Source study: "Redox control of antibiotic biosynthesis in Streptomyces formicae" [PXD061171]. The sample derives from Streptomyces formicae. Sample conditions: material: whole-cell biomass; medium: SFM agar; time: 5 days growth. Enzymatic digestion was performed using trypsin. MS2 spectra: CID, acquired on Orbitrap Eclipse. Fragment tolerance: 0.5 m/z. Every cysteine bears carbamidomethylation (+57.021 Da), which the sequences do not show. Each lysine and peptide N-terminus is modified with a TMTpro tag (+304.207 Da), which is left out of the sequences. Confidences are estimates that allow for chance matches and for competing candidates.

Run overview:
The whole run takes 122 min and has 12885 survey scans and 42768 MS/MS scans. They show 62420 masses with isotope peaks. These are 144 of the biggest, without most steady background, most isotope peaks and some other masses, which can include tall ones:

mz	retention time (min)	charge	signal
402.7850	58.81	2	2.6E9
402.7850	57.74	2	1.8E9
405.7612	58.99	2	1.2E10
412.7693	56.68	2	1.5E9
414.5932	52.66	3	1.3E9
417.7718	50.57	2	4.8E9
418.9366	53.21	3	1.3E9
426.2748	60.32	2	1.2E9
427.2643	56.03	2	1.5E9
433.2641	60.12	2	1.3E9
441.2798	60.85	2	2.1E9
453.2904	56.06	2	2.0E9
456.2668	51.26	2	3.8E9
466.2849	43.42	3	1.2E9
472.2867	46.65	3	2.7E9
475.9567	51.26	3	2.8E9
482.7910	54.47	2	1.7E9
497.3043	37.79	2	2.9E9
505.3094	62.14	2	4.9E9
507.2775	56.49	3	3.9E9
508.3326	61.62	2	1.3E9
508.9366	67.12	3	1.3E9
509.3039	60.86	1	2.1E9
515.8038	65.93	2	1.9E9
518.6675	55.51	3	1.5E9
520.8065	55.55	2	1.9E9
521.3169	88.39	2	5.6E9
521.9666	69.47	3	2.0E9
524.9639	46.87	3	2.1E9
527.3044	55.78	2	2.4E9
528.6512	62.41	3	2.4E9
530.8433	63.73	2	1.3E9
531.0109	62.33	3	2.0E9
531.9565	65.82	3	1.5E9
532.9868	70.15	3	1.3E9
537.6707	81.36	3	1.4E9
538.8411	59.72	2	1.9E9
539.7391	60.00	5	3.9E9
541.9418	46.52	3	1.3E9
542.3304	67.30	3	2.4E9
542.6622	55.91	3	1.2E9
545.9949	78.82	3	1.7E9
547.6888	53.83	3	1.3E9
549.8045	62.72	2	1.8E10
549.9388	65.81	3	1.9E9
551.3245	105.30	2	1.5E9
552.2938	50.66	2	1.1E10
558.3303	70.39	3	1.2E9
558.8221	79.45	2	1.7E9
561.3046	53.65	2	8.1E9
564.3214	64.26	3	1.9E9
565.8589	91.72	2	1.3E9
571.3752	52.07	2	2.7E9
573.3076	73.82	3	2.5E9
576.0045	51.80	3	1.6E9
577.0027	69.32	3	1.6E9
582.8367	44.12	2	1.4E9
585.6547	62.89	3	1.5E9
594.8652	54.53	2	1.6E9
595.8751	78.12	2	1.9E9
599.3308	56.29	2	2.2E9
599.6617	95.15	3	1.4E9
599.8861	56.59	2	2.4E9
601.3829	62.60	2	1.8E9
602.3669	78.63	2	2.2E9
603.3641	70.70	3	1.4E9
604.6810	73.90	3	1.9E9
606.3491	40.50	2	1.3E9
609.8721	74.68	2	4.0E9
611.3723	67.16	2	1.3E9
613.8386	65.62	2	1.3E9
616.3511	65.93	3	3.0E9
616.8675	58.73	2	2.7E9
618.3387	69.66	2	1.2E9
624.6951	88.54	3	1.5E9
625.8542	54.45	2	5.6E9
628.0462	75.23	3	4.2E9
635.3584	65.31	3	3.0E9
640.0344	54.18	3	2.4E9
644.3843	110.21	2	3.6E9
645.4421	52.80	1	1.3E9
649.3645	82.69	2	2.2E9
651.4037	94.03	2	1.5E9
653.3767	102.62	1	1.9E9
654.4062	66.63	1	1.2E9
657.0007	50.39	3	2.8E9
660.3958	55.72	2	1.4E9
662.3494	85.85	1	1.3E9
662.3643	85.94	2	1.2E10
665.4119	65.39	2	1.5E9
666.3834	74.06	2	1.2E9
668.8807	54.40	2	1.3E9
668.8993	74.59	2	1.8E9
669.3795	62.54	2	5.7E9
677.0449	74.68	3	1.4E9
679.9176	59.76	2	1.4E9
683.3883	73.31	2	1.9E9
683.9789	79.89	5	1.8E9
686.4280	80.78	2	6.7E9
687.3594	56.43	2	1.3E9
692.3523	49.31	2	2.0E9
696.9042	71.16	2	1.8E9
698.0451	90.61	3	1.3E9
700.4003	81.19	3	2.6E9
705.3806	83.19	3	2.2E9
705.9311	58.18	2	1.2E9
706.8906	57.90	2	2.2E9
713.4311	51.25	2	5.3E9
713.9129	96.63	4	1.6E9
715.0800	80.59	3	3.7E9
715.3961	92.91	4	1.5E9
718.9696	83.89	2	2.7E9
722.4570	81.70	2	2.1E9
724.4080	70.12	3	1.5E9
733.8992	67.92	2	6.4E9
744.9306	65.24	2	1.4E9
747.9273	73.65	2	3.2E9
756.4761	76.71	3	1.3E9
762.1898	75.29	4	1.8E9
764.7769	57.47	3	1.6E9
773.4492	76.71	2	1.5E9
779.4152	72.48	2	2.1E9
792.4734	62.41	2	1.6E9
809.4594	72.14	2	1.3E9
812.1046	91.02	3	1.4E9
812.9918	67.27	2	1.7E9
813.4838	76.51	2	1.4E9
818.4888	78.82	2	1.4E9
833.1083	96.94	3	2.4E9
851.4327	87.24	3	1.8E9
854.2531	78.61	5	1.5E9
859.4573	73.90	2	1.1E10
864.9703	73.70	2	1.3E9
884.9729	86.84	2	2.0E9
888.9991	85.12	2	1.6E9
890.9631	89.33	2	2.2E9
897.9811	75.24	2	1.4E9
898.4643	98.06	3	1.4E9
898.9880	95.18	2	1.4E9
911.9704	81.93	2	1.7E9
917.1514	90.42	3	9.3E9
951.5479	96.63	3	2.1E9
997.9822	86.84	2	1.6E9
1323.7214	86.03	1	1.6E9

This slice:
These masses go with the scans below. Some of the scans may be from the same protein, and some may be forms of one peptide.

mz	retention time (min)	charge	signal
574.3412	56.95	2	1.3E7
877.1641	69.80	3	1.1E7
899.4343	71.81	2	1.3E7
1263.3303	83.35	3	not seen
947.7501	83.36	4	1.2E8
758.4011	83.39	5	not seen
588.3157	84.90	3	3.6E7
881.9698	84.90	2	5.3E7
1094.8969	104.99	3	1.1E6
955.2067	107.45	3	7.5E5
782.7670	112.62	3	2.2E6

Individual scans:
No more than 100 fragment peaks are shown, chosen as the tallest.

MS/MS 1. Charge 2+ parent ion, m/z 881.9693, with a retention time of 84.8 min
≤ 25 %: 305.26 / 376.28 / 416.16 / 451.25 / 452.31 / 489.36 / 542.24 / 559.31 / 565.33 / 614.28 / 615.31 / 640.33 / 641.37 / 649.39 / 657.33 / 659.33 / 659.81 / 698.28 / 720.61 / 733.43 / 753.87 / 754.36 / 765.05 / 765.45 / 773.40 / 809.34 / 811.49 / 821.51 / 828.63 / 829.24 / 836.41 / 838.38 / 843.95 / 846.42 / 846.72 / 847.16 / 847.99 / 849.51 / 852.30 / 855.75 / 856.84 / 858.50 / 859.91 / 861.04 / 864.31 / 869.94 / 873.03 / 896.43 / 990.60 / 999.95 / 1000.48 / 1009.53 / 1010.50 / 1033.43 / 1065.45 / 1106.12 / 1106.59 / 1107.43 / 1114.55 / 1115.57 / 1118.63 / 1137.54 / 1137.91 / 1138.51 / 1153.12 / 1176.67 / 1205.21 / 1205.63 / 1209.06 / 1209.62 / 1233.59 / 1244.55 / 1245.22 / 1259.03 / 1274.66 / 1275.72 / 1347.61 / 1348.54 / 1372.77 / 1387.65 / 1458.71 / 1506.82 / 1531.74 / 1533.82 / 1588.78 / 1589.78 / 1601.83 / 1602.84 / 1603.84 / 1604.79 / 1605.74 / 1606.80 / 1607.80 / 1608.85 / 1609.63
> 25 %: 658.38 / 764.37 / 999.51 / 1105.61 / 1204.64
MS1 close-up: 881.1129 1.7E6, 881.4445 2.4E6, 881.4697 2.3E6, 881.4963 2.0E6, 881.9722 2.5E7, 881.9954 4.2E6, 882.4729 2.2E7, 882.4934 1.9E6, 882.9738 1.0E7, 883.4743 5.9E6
Suggested sequence: AICDLLDVPATDR
Certainty: firm
Peak assignments:
376.28,b(1)
489.36,b(2)
542.24,y(5)-17
559.31,y(5)
640.33,y(6)-18
649.39,b(3)
658.38,y(6)
659.33,y(6)+i
764.37,b(4)
773.40,y(7)
873.03,prec-18^2
990.60,b(6)
999.51,y(9)
1105.61,b(7)
1114.55,y(10)
1115.57,y(10)+i
1176.67,a(8)
1204.64,b(8)
1274.66,y(11)
1275.72,y(11)+i
1372.77,b(10)
1387.65,y(12)
1588.78,b(12)
1589.78,b(12)+i

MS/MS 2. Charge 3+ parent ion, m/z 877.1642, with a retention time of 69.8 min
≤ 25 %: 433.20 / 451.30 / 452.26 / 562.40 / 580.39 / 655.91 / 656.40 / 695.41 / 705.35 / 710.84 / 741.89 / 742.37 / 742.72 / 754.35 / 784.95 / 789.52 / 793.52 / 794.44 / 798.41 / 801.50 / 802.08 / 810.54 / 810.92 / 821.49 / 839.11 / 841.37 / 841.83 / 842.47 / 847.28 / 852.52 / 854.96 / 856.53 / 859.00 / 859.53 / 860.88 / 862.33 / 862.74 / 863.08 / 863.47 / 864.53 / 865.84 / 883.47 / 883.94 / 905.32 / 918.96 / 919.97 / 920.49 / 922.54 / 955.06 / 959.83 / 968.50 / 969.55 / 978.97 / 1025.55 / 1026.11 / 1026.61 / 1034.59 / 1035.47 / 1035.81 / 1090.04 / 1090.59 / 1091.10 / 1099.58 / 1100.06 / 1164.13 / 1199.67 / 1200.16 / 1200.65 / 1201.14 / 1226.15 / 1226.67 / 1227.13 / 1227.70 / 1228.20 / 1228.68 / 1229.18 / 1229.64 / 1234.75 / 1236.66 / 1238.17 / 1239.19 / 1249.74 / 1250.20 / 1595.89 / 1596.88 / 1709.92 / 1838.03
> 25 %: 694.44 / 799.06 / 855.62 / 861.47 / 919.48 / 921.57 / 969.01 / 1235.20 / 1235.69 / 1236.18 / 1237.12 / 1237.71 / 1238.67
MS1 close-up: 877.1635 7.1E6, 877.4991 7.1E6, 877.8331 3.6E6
Suggested sequence: QTSIRPYTSGSLIGAVNEK
Certainty: firm
Peak assignments:
451.30,y(1)
452.26,y(1)+i
562.40,y(2)-18
580.39,y(2)
694.44,y(3)
695.41,y(3)+i
742.37,b(11)^2
793.52,y(4)
794.44,y(4)+i
798.41,b(12)^2
854.96,b(13)^2
861.47,y(14)-18^2
864.53,y(5)
883.47,b(14)^2
919.48,b(15)^2
921.57,y(6)
922.54,y(6)+i
969.01,b(16)^2
969.55,b(6)-18
1025.55,b(17)^2
1034.59,y(7)
1035.47,y(7)+i
1099.58,y(18)^2
1234.75,y(9)
1595.89,b(12)
1596.88,b(12)+i

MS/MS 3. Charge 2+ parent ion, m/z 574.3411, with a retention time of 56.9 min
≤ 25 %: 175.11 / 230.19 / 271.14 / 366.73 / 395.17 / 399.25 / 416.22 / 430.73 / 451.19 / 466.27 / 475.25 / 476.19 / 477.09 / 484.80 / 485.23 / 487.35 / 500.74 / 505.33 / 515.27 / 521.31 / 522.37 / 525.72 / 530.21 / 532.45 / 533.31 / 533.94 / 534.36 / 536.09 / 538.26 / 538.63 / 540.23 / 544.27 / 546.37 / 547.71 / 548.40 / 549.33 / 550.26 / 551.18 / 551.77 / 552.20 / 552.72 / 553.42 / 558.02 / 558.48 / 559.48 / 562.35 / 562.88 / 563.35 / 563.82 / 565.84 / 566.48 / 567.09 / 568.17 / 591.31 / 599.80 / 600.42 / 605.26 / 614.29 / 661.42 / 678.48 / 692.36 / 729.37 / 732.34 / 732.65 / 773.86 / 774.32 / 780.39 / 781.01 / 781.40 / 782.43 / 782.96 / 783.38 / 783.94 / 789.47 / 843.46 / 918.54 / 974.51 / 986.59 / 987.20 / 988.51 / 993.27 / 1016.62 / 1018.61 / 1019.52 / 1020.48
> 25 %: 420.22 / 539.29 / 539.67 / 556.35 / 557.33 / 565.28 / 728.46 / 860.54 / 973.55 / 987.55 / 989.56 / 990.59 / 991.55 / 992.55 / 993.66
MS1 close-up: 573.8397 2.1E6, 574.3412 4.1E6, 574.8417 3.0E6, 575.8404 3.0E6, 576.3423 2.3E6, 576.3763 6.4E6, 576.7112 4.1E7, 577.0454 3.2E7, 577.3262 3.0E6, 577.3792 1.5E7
Suggested sequence: DQLAGALR
Certainty: firm
Peak assignments:
175.11,y(1)
271.14,y(2)-17
399.25,y(4)-17
416.22,y(4)
420.22,b(1)
487.35,y(5)
530.21,b(2)-18
548.40,b(2)
565.28,prec-18^2
600.42,y(6)
661.42,b(3)
728.46,y(7)
729.37,y(7)+i
732.34,b(4)
789.47,b(5)
843.46,b(6)-17
860.54,b(6)
973.55,b(7)
974.51,b(7)+i

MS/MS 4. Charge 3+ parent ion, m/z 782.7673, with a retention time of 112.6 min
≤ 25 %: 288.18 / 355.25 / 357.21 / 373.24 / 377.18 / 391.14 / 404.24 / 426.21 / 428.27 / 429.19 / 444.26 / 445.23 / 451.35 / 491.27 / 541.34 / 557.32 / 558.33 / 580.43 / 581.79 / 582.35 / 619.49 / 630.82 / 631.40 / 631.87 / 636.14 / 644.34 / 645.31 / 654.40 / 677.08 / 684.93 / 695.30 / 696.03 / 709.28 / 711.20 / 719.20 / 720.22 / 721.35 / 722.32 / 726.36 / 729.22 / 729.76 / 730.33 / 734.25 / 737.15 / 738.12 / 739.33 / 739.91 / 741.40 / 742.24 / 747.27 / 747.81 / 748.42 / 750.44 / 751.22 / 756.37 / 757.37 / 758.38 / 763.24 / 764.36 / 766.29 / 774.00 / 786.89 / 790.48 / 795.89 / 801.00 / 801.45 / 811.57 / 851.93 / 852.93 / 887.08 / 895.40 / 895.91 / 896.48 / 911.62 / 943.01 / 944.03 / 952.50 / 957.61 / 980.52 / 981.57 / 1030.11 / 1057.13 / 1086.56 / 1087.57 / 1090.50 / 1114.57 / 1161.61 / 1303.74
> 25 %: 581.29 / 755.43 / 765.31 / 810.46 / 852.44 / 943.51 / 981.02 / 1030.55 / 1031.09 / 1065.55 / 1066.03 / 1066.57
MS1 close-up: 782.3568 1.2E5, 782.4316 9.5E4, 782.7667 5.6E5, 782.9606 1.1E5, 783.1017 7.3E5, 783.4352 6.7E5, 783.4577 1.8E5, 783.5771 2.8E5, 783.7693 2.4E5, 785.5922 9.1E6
Suggested sequence: VVGTEWNAVESLISLGVAPT
Certainty: good
Peak assignments:
288.18,y(3)
404.24,b(1)
426.21,y(5)-18
444.26,y(5)
445.23,y(5)+i
557.32,y(6)
558.33,y(6)+i
644.34,y(7)
739.33,b(11)^2 or y(8)-18
757.37,y(8)
758.38,y(8)+i
790.48,b(5)
852.44,b(13)^2
895.91,b(14)^2
943.01,b(15)-18^2
952.50,b(15)^2
957.61,y(10)
981.02,b(16)^2
1030.55,b(17)^2
1066.03,b(18)^2
1086.56,y(11)
1090.50,b(7)
1161.61,b(8)

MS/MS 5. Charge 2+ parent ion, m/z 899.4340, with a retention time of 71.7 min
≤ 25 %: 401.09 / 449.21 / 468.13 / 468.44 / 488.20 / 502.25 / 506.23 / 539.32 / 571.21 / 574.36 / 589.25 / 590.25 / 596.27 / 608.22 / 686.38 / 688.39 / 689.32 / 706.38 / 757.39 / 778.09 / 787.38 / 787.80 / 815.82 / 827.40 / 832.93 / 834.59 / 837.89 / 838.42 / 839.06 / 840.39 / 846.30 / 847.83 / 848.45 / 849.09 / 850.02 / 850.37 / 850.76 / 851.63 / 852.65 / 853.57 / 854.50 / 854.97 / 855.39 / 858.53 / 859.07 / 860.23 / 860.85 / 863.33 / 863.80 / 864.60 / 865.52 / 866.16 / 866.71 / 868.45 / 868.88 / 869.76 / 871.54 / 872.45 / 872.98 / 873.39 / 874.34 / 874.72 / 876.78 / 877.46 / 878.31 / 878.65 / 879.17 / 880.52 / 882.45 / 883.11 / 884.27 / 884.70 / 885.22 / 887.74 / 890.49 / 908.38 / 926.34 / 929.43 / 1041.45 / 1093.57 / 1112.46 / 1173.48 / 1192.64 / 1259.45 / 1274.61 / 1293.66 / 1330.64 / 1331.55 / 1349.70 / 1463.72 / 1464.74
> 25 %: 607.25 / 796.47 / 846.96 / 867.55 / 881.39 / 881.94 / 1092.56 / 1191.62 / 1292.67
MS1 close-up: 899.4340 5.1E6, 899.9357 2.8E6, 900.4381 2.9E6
Suggested sequence: YAFADGYVTGNQTS
Certainty: firm
Peak assignments:
449.21,y(4)
488.20,y(5)-18
506.23,y(5)
539.32,b(2)
589.25,y(6)-18
590.25,y(6)-17
607.25,y(6)
608.22,y(6)+i
686.38,b(3)
688.39,y(7)-18
689.32,y(7)-17
706.38,y(7)
757.39,b(4)
872.45,b(5)
890.49,prec-18^2
908.38,y(9)-18
926.34,y(9)
929.43,b(6)
1041.45,y(10)
1092.56,b(7)
1093.57,b(7)+i
1112.46,y(11)
1191.62,b(8)
1192.64,b(8)+i
1274.61,b(9)-18
1292.67,b(9)
1293.66,b(9)+i
1330.64,y(13)
1331.55,y(13)+i
1349.70,b(10)
1463.72,b(11)
1464.74,b(11)+i

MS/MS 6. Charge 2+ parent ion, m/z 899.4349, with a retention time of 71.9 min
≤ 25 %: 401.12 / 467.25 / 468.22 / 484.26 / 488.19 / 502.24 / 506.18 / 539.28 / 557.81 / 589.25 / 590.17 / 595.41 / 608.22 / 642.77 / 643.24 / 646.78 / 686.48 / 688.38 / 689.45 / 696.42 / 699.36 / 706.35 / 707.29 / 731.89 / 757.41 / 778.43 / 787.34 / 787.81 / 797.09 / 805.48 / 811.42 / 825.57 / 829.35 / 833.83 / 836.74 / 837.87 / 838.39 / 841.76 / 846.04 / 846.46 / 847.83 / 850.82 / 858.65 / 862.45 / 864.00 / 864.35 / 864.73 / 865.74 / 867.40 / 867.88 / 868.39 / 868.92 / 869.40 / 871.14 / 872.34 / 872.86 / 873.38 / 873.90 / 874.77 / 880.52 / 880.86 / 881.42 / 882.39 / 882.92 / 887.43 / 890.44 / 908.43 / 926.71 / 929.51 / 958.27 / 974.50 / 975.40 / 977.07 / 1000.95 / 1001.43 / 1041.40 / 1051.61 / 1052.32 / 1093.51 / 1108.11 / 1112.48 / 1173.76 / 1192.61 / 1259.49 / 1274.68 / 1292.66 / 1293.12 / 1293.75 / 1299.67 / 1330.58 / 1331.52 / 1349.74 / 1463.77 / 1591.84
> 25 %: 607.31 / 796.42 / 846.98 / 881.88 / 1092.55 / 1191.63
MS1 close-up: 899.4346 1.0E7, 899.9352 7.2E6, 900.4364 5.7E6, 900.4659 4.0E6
The same precursor as scan 5 and at about the same time. Recurring here: that scan's b(10), b(11), y(5), y(6), y(7), y(10), y(11) and y(13).
Suggested sequence: YAFADGYVTGNQTS
Certainty: firm
Peak assignments:
468.22,b(1)
488.19,y(5)-18
506.18,y(5)
539.28,b(2)
589.25,y(6)-18
590.17,y(6)-17
607.31,y(6)
608.22,y(6)+i
686.48,b(3)
688.38,y(7)-18
706.35,y(7)
707.29,y(7)+i
757.41,b(4)
872.34,b(5)
890.44,prec-18^2
908.43,y(9)-18
929.51,b(6)
1041.40,y(10)
1092.55,b(7)
1093.51,b(7)+i
1112.48,y(11)
1191.63,b(8)
1192.61,b(8)+i
1259.49,y(12)
1274.68,b(9)-18
1292.66,b(9)
1330.58,y(13)
1331.52,y(13)+i
1349.74,b(10)
1463.77,b(11)
1591.84,b(12)

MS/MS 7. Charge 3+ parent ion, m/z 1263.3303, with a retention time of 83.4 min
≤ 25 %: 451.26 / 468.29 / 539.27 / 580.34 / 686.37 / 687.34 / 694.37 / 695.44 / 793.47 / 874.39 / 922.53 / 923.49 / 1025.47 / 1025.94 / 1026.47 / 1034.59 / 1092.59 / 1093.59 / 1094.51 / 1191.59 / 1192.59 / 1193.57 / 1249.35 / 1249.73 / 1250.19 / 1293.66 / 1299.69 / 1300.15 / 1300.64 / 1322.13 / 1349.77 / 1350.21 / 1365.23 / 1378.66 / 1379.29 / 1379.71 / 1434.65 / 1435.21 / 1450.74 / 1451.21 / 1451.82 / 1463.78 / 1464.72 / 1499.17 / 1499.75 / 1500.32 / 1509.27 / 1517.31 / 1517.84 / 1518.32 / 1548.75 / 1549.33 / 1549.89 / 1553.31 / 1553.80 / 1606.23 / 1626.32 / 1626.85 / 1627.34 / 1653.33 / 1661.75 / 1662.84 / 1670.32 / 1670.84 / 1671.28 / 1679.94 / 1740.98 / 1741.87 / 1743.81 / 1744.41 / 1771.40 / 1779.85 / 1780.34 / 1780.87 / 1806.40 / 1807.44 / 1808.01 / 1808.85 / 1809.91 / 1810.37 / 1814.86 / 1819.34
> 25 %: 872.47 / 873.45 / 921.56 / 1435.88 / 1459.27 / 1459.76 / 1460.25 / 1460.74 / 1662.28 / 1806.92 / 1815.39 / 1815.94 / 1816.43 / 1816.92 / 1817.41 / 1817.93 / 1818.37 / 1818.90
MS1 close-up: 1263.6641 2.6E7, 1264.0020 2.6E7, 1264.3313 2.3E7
Against scan 2, this peptide measures about 1158.50 Da heavier. Shared peaks include that scan's y(1), y(2), y(3), y(4), y(6) and y(7).
Suggested sequence: YAFADGYVTGNQTSIRPYTSGSLIGAVNEK
Certainty: good
Peak assignments:
451.26,y(1)
468.29,b(1)
539.27,b(2)
580.34,y(2)
686.37,b(3)
694.37,y(3)
793.47,y(4)
872.47,b(5)
921.56,y(6)
922.53,y(6)+i
1025.47,b(16)^2
1034.59,y(7)
1092.59,b(7)
1093.59,b(7)+i
1191.59,b(8)
1249.35,b(20)^2
1349.77,b(10)
1378.66,y(11)
1459.27,y(25)^2
1463.78,b(11)
1464.72,b(11)+i
1779.85,b(14)

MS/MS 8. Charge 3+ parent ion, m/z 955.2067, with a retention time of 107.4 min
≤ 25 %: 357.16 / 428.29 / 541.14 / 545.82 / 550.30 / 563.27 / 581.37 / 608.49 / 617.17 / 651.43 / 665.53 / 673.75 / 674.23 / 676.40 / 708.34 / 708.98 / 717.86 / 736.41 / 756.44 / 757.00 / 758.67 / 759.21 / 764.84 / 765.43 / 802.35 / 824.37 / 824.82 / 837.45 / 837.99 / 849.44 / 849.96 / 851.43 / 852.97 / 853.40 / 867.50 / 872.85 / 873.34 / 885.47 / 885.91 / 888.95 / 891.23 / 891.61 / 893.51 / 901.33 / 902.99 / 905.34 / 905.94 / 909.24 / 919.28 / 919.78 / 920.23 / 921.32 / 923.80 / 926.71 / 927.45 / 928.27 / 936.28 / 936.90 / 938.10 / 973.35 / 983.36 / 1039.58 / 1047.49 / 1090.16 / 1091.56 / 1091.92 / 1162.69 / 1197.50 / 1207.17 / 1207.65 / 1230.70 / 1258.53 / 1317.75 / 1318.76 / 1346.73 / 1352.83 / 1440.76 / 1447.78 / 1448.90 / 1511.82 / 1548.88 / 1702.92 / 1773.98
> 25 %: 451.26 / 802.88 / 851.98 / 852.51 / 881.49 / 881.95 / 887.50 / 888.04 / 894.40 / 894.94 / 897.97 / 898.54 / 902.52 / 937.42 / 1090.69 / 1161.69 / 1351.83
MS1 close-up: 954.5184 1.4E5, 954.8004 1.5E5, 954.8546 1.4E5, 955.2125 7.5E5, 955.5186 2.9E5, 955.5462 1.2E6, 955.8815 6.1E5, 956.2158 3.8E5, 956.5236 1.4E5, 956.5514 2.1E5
Suggested sequence: EWNAVESLISLGVAPTGVADVK
Certainty: good
Peak assignments:
451.26,y(1)
545.82,y(8)^2
550.30,y(2)
581.37,y(9)^2
665.53,y(3)
736.41,y(4)
764.84,b(11)-18^2
802.88,b(12)^2
851.98,b(13)^2
872.85,y(15)^2
887.50,b(14)^2
936.28,b(15)^2
1090.69,y(8)
1091.56,y(8)+i
1161.69,y(9)
1162.69,y(9)+i
1317.75,y(11)
1318.76,y(11)+i
1346.73,b(9)
1702.92,b(13)
1773.98,b(14)

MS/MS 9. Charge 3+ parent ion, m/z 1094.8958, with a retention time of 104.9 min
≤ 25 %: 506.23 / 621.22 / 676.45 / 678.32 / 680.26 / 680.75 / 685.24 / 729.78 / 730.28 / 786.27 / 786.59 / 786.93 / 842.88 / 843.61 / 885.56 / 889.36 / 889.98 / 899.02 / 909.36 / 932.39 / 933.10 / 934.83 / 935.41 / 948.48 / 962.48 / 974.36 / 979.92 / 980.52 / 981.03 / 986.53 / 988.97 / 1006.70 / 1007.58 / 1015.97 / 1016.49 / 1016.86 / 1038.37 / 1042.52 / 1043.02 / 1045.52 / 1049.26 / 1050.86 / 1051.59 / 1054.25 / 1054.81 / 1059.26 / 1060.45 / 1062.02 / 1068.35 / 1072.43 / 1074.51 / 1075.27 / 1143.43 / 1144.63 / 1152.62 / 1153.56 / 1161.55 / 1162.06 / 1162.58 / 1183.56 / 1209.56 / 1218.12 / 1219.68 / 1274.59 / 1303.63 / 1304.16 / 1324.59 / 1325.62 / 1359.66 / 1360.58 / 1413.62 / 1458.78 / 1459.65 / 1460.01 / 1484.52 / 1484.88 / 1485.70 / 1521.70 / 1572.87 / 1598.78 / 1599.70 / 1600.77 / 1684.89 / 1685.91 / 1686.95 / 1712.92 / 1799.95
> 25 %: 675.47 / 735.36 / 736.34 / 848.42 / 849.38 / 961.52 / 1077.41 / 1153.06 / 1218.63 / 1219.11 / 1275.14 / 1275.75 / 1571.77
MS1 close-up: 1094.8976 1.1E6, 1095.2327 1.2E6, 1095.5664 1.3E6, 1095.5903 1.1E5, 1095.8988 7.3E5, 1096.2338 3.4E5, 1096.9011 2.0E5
Suggested sequence: VDGVPLTDEEVILNCYSLILGGDETTR
Certainty: firm
Peak assignments:
506.23,y(4)
621.22,y(5)
675.47,b(4)
676.45,b(4)+i
678.32,y(6)
735.36,y(7)
736.34,y(7)+i
848.42,y(8)
849.38,y(8)+i
885.56,b(6)
961.52,y(9)
979.92,b(15)^2
986.53,b(7)
1062.02,b(16)^2
1074.51,y(10)
1144.63,y(11)-17
1152.62,b(18)-18^2
1162.06,b(18)^2
1218.63,b(19)^2
1275.14,b(20)^2
1303.63,b(21)^2
1324.59,y(12)
1325.62,y(12)+i
1359.66,b(10)
1360.58,b(10)+i
1458.78,b(11)
1459.65,b(11)+i
1571.77,b(12)
1572.87,b(12)+i
1598.78,y(14)
1599.70,y(14)+i
1684.89,b(13)
1685.91,b(13)+i

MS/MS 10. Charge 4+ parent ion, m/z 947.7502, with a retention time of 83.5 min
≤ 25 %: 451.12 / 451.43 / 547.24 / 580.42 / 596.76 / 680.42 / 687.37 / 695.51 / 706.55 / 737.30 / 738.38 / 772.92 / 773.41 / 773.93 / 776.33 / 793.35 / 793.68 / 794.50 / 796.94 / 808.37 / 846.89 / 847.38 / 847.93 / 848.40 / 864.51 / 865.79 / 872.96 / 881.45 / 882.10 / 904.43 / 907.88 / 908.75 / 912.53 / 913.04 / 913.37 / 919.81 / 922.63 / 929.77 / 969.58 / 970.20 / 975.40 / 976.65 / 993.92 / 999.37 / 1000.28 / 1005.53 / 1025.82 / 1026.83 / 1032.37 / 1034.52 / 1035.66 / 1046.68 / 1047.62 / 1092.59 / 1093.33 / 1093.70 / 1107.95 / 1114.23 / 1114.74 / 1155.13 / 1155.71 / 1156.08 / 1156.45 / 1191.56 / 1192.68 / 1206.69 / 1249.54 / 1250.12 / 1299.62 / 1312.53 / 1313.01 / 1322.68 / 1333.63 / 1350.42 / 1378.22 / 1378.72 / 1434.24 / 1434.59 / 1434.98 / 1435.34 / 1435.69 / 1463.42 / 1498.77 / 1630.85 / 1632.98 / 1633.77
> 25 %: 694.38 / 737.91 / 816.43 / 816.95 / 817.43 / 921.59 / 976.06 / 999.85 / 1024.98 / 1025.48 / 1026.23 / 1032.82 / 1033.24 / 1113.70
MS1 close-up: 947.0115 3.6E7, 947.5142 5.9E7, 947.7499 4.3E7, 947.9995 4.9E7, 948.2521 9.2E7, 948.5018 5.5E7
Same neutral mass as scan 7, at another charge and at about the same time. Recurring here: scan 7's b(20)^2, y(1), y(2), y(3), y(4), y(6), y(7) and y(11).
Suggested sequence: YAFADGYVTGNQTSIRPYTSGSLIGAVNEK
Certainty: firm
Peak assignments:
451.43,y(1)
580.42,y(2)
694.38,y(3)
695.51,y(3)+i
793.68,y(4)
794.50,y(4)+i
864.51,y(5)
904.43,y(6)-17
921.59,y(6)
922.63,y(6)+i
1025.48,b(16)^2
1034.52,y(7)
1092.59,b(7)
1155.13,b(18)^2
1191.56,b(8)
1192.68,b(8)+i
1249.54,b(20)^2
1378.72,y(11)
1434.59,b(24)^2
1435.69,a(11)

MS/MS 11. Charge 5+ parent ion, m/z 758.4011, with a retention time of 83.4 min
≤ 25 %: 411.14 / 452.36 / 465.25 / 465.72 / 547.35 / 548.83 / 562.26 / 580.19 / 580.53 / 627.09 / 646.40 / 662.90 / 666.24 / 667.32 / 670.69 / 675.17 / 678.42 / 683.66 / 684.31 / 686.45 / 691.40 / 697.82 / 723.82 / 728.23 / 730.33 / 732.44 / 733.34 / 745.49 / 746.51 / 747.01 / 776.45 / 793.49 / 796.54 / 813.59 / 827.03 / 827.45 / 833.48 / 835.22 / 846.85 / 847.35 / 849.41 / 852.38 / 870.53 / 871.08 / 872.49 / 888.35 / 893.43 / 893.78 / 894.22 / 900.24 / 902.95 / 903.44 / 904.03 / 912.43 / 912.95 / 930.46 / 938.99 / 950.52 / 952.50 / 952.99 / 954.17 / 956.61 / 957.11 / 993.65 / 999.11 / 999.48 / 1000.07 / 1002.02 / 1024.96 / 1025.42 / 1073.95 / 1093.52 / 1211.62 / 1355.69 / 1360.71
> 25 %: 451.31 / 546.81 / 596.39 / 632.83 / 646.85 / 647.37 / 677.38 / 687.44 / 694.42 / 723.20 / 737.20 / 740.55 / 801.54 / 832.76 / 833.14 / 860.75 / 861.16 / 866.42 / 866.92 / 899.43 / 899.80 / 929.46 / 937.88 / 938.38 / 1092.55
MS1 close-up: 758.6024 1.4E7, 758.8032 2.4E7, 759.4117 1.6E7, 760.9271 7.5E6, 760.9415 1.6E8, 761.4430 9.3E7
Same neutral mass as scan 7, in a different charge state and at about the same time. Recurring here: that scan's b(3), b(5), b(7), y(1), y(2), y(3) and y(4).
Suggested sequence: YAFADGYVTGNQTSIRPYTSGSLIGAVNEK
Certainty: firm
Peak assignments:
451.31,y(1)
452.36,y(1)+i
580.19,y(2)
632.83,y(15)^3
686.45,b(3)
694.42,y(3)
793.49,y(4)
832.76,y(21)^3
866.42,y(22)^3
872.49,b(5)
899.80,y(23)^3
929.46,b(6)
930.46,b(6)+i
1024.96,b(16)^2
1092.55,b(7)
1093.52,b(7)+i

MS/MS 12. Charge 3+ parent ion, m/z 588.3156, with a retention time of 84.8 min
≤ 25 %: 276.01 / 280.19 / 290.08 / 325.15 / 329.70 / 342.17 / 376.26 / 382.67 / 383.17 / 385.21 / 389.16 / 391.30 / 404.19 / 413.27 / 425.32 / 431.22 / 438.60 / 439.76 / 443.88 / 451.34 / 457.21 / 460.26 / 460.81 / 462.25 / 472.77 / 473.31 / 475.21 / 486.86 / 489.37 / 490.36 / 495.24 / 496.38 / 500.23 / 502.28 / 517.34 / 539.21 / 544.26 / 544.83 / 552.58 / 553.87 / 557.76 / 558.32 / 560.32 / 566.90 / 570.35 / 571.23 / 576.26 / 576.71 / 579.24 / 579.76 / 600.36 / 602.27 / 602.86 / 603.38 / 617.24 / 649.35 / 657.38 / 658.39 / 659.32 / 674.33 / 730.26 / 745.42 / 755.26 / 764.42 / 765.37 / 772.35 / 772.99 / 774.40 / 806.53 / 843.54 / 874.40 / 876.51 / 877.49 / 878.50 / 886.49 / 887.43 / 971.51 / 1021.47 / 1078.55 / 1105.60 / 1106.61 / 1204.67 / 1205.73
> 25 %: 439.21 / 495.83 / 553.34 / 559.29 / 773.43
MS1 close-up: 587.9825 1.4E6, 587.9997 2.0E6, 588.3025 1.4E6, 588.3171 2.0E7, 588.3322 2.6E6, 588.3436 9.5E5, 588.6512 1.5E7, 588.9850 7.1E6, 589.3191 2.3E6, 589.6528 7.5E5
The same neutral mass as scan 1, at another charge and at about the same time. The peaks in common include that scan's b(2), b(3), b(4), b(7), b(8), y(5), y(6) and y(7).
Suggested sequence: AICDLLDVPATDR
Certainty: firm
Peak assignments:
280.19,y(5)^2
329.70,y(6)^2
376.26,b(1)
439.21,b(5)^2
443.88,y(8)^2
462.25,y(4)
489.37,b(2)
490.36,b(2)+i
495.83,b(6)^2
553.34,b(7)^2
559.29,y(5)
560.32,y(5)+i
602.86,b(8)^2
649.35,b(3)
658.39,y(6)
659.32,y(6)+i
764.42,b(4)
765.37,b(4)+i
773.43,y(7)
774.40,y(7)+i
877.49,b(5)
878.50,b(5)+i
886.49,y(8)
887.43,y(8)+i
1105.60,b(7)
1106.61,b(7)+i
1204.67,b(8)
1205.73,b(8)+i

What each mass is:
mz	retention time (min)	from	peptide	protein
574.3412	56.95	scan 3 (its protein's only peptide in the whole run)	DQLAGALR	Amidohydrolase 3 domain-containing protein (A0A291QM86) (rests on one peptide)
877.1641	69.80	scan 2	QTSIRPYTSGSLIGAVNEK	Ferric hydroxamate ABC transporter, periplasmic substrate binding protein FhuD (A0A291Q1U5)
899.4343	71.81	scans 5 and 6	YAFADGYVTGNQTS	Ferric hydroxamate ABC transporter, periplasmic substrate binding protein FhuD (A0A291Q1U5)
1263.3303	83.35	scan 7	YAFADGYVTGNQTSIRPYTSGSLIGAVNEK	Ferric hydroxamate ABC transporter, periplasmic substrate binding protein FhuD (A0A291Q1U5)
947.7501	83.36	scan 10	YAFADGYVTGNQTSIRPYTSGSLIGAVNEK	Ferric hydroxamate ABC transporter, periplasmic substrate binding protein FhuD (A0A291Q1U5)
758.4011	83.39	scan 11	YAFADGYVTGNQTSIRPYTSGSLIGAVNEK	Ferric hydroxamate ABC transporter, periplasmic substrate binding protein FhuD (A0A291Q1U5)
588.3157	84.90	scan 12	AICDLLDVPATDR	Putative cytochrome P450 hydroxylase (A0A291Q2F7)
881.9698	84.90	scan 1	AICDLLDVPATDR	Putative cytochrome P450 hydroxylase (A0A291Q2F7)
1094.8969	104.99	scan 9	VDGVPLTDEEVILNCYSLILGGDETTR	Putative cytochrome P450 hydroxylase (A0A291Q2F7)
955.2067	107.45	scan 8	EWNAVESLISLGVAPTGVADVK	Ferric hydroxamate ABC transporter, periplasmic substrate binding protein FhuD (A0A291Q1U5)
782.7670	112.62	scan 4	VVGTEWNAVESLISLGVAPT	Ferric hydroxamate ABC transporter, periplasmic substrate binding protein FhuD (A0A291Q1U5)

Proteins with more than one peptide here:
- Scans 1, 9 and 12: 2 peptides of Putative cytochrome P450 hydroxylase (KY5_0913, A0A291Q2F7). These scans cover residues 158-170 and 228-254 of its 420 residues.
- Scans 2, 4, 5, 6, 7, 8, 10 and 11: 5 peptides of Ferric hydroxamate ABC transporter, periplasmic substrate binding protein FhuD (KY5_0692c, A0A291Q1U5). These scans cover residues 59-84 and 201-230 of its 328 residues.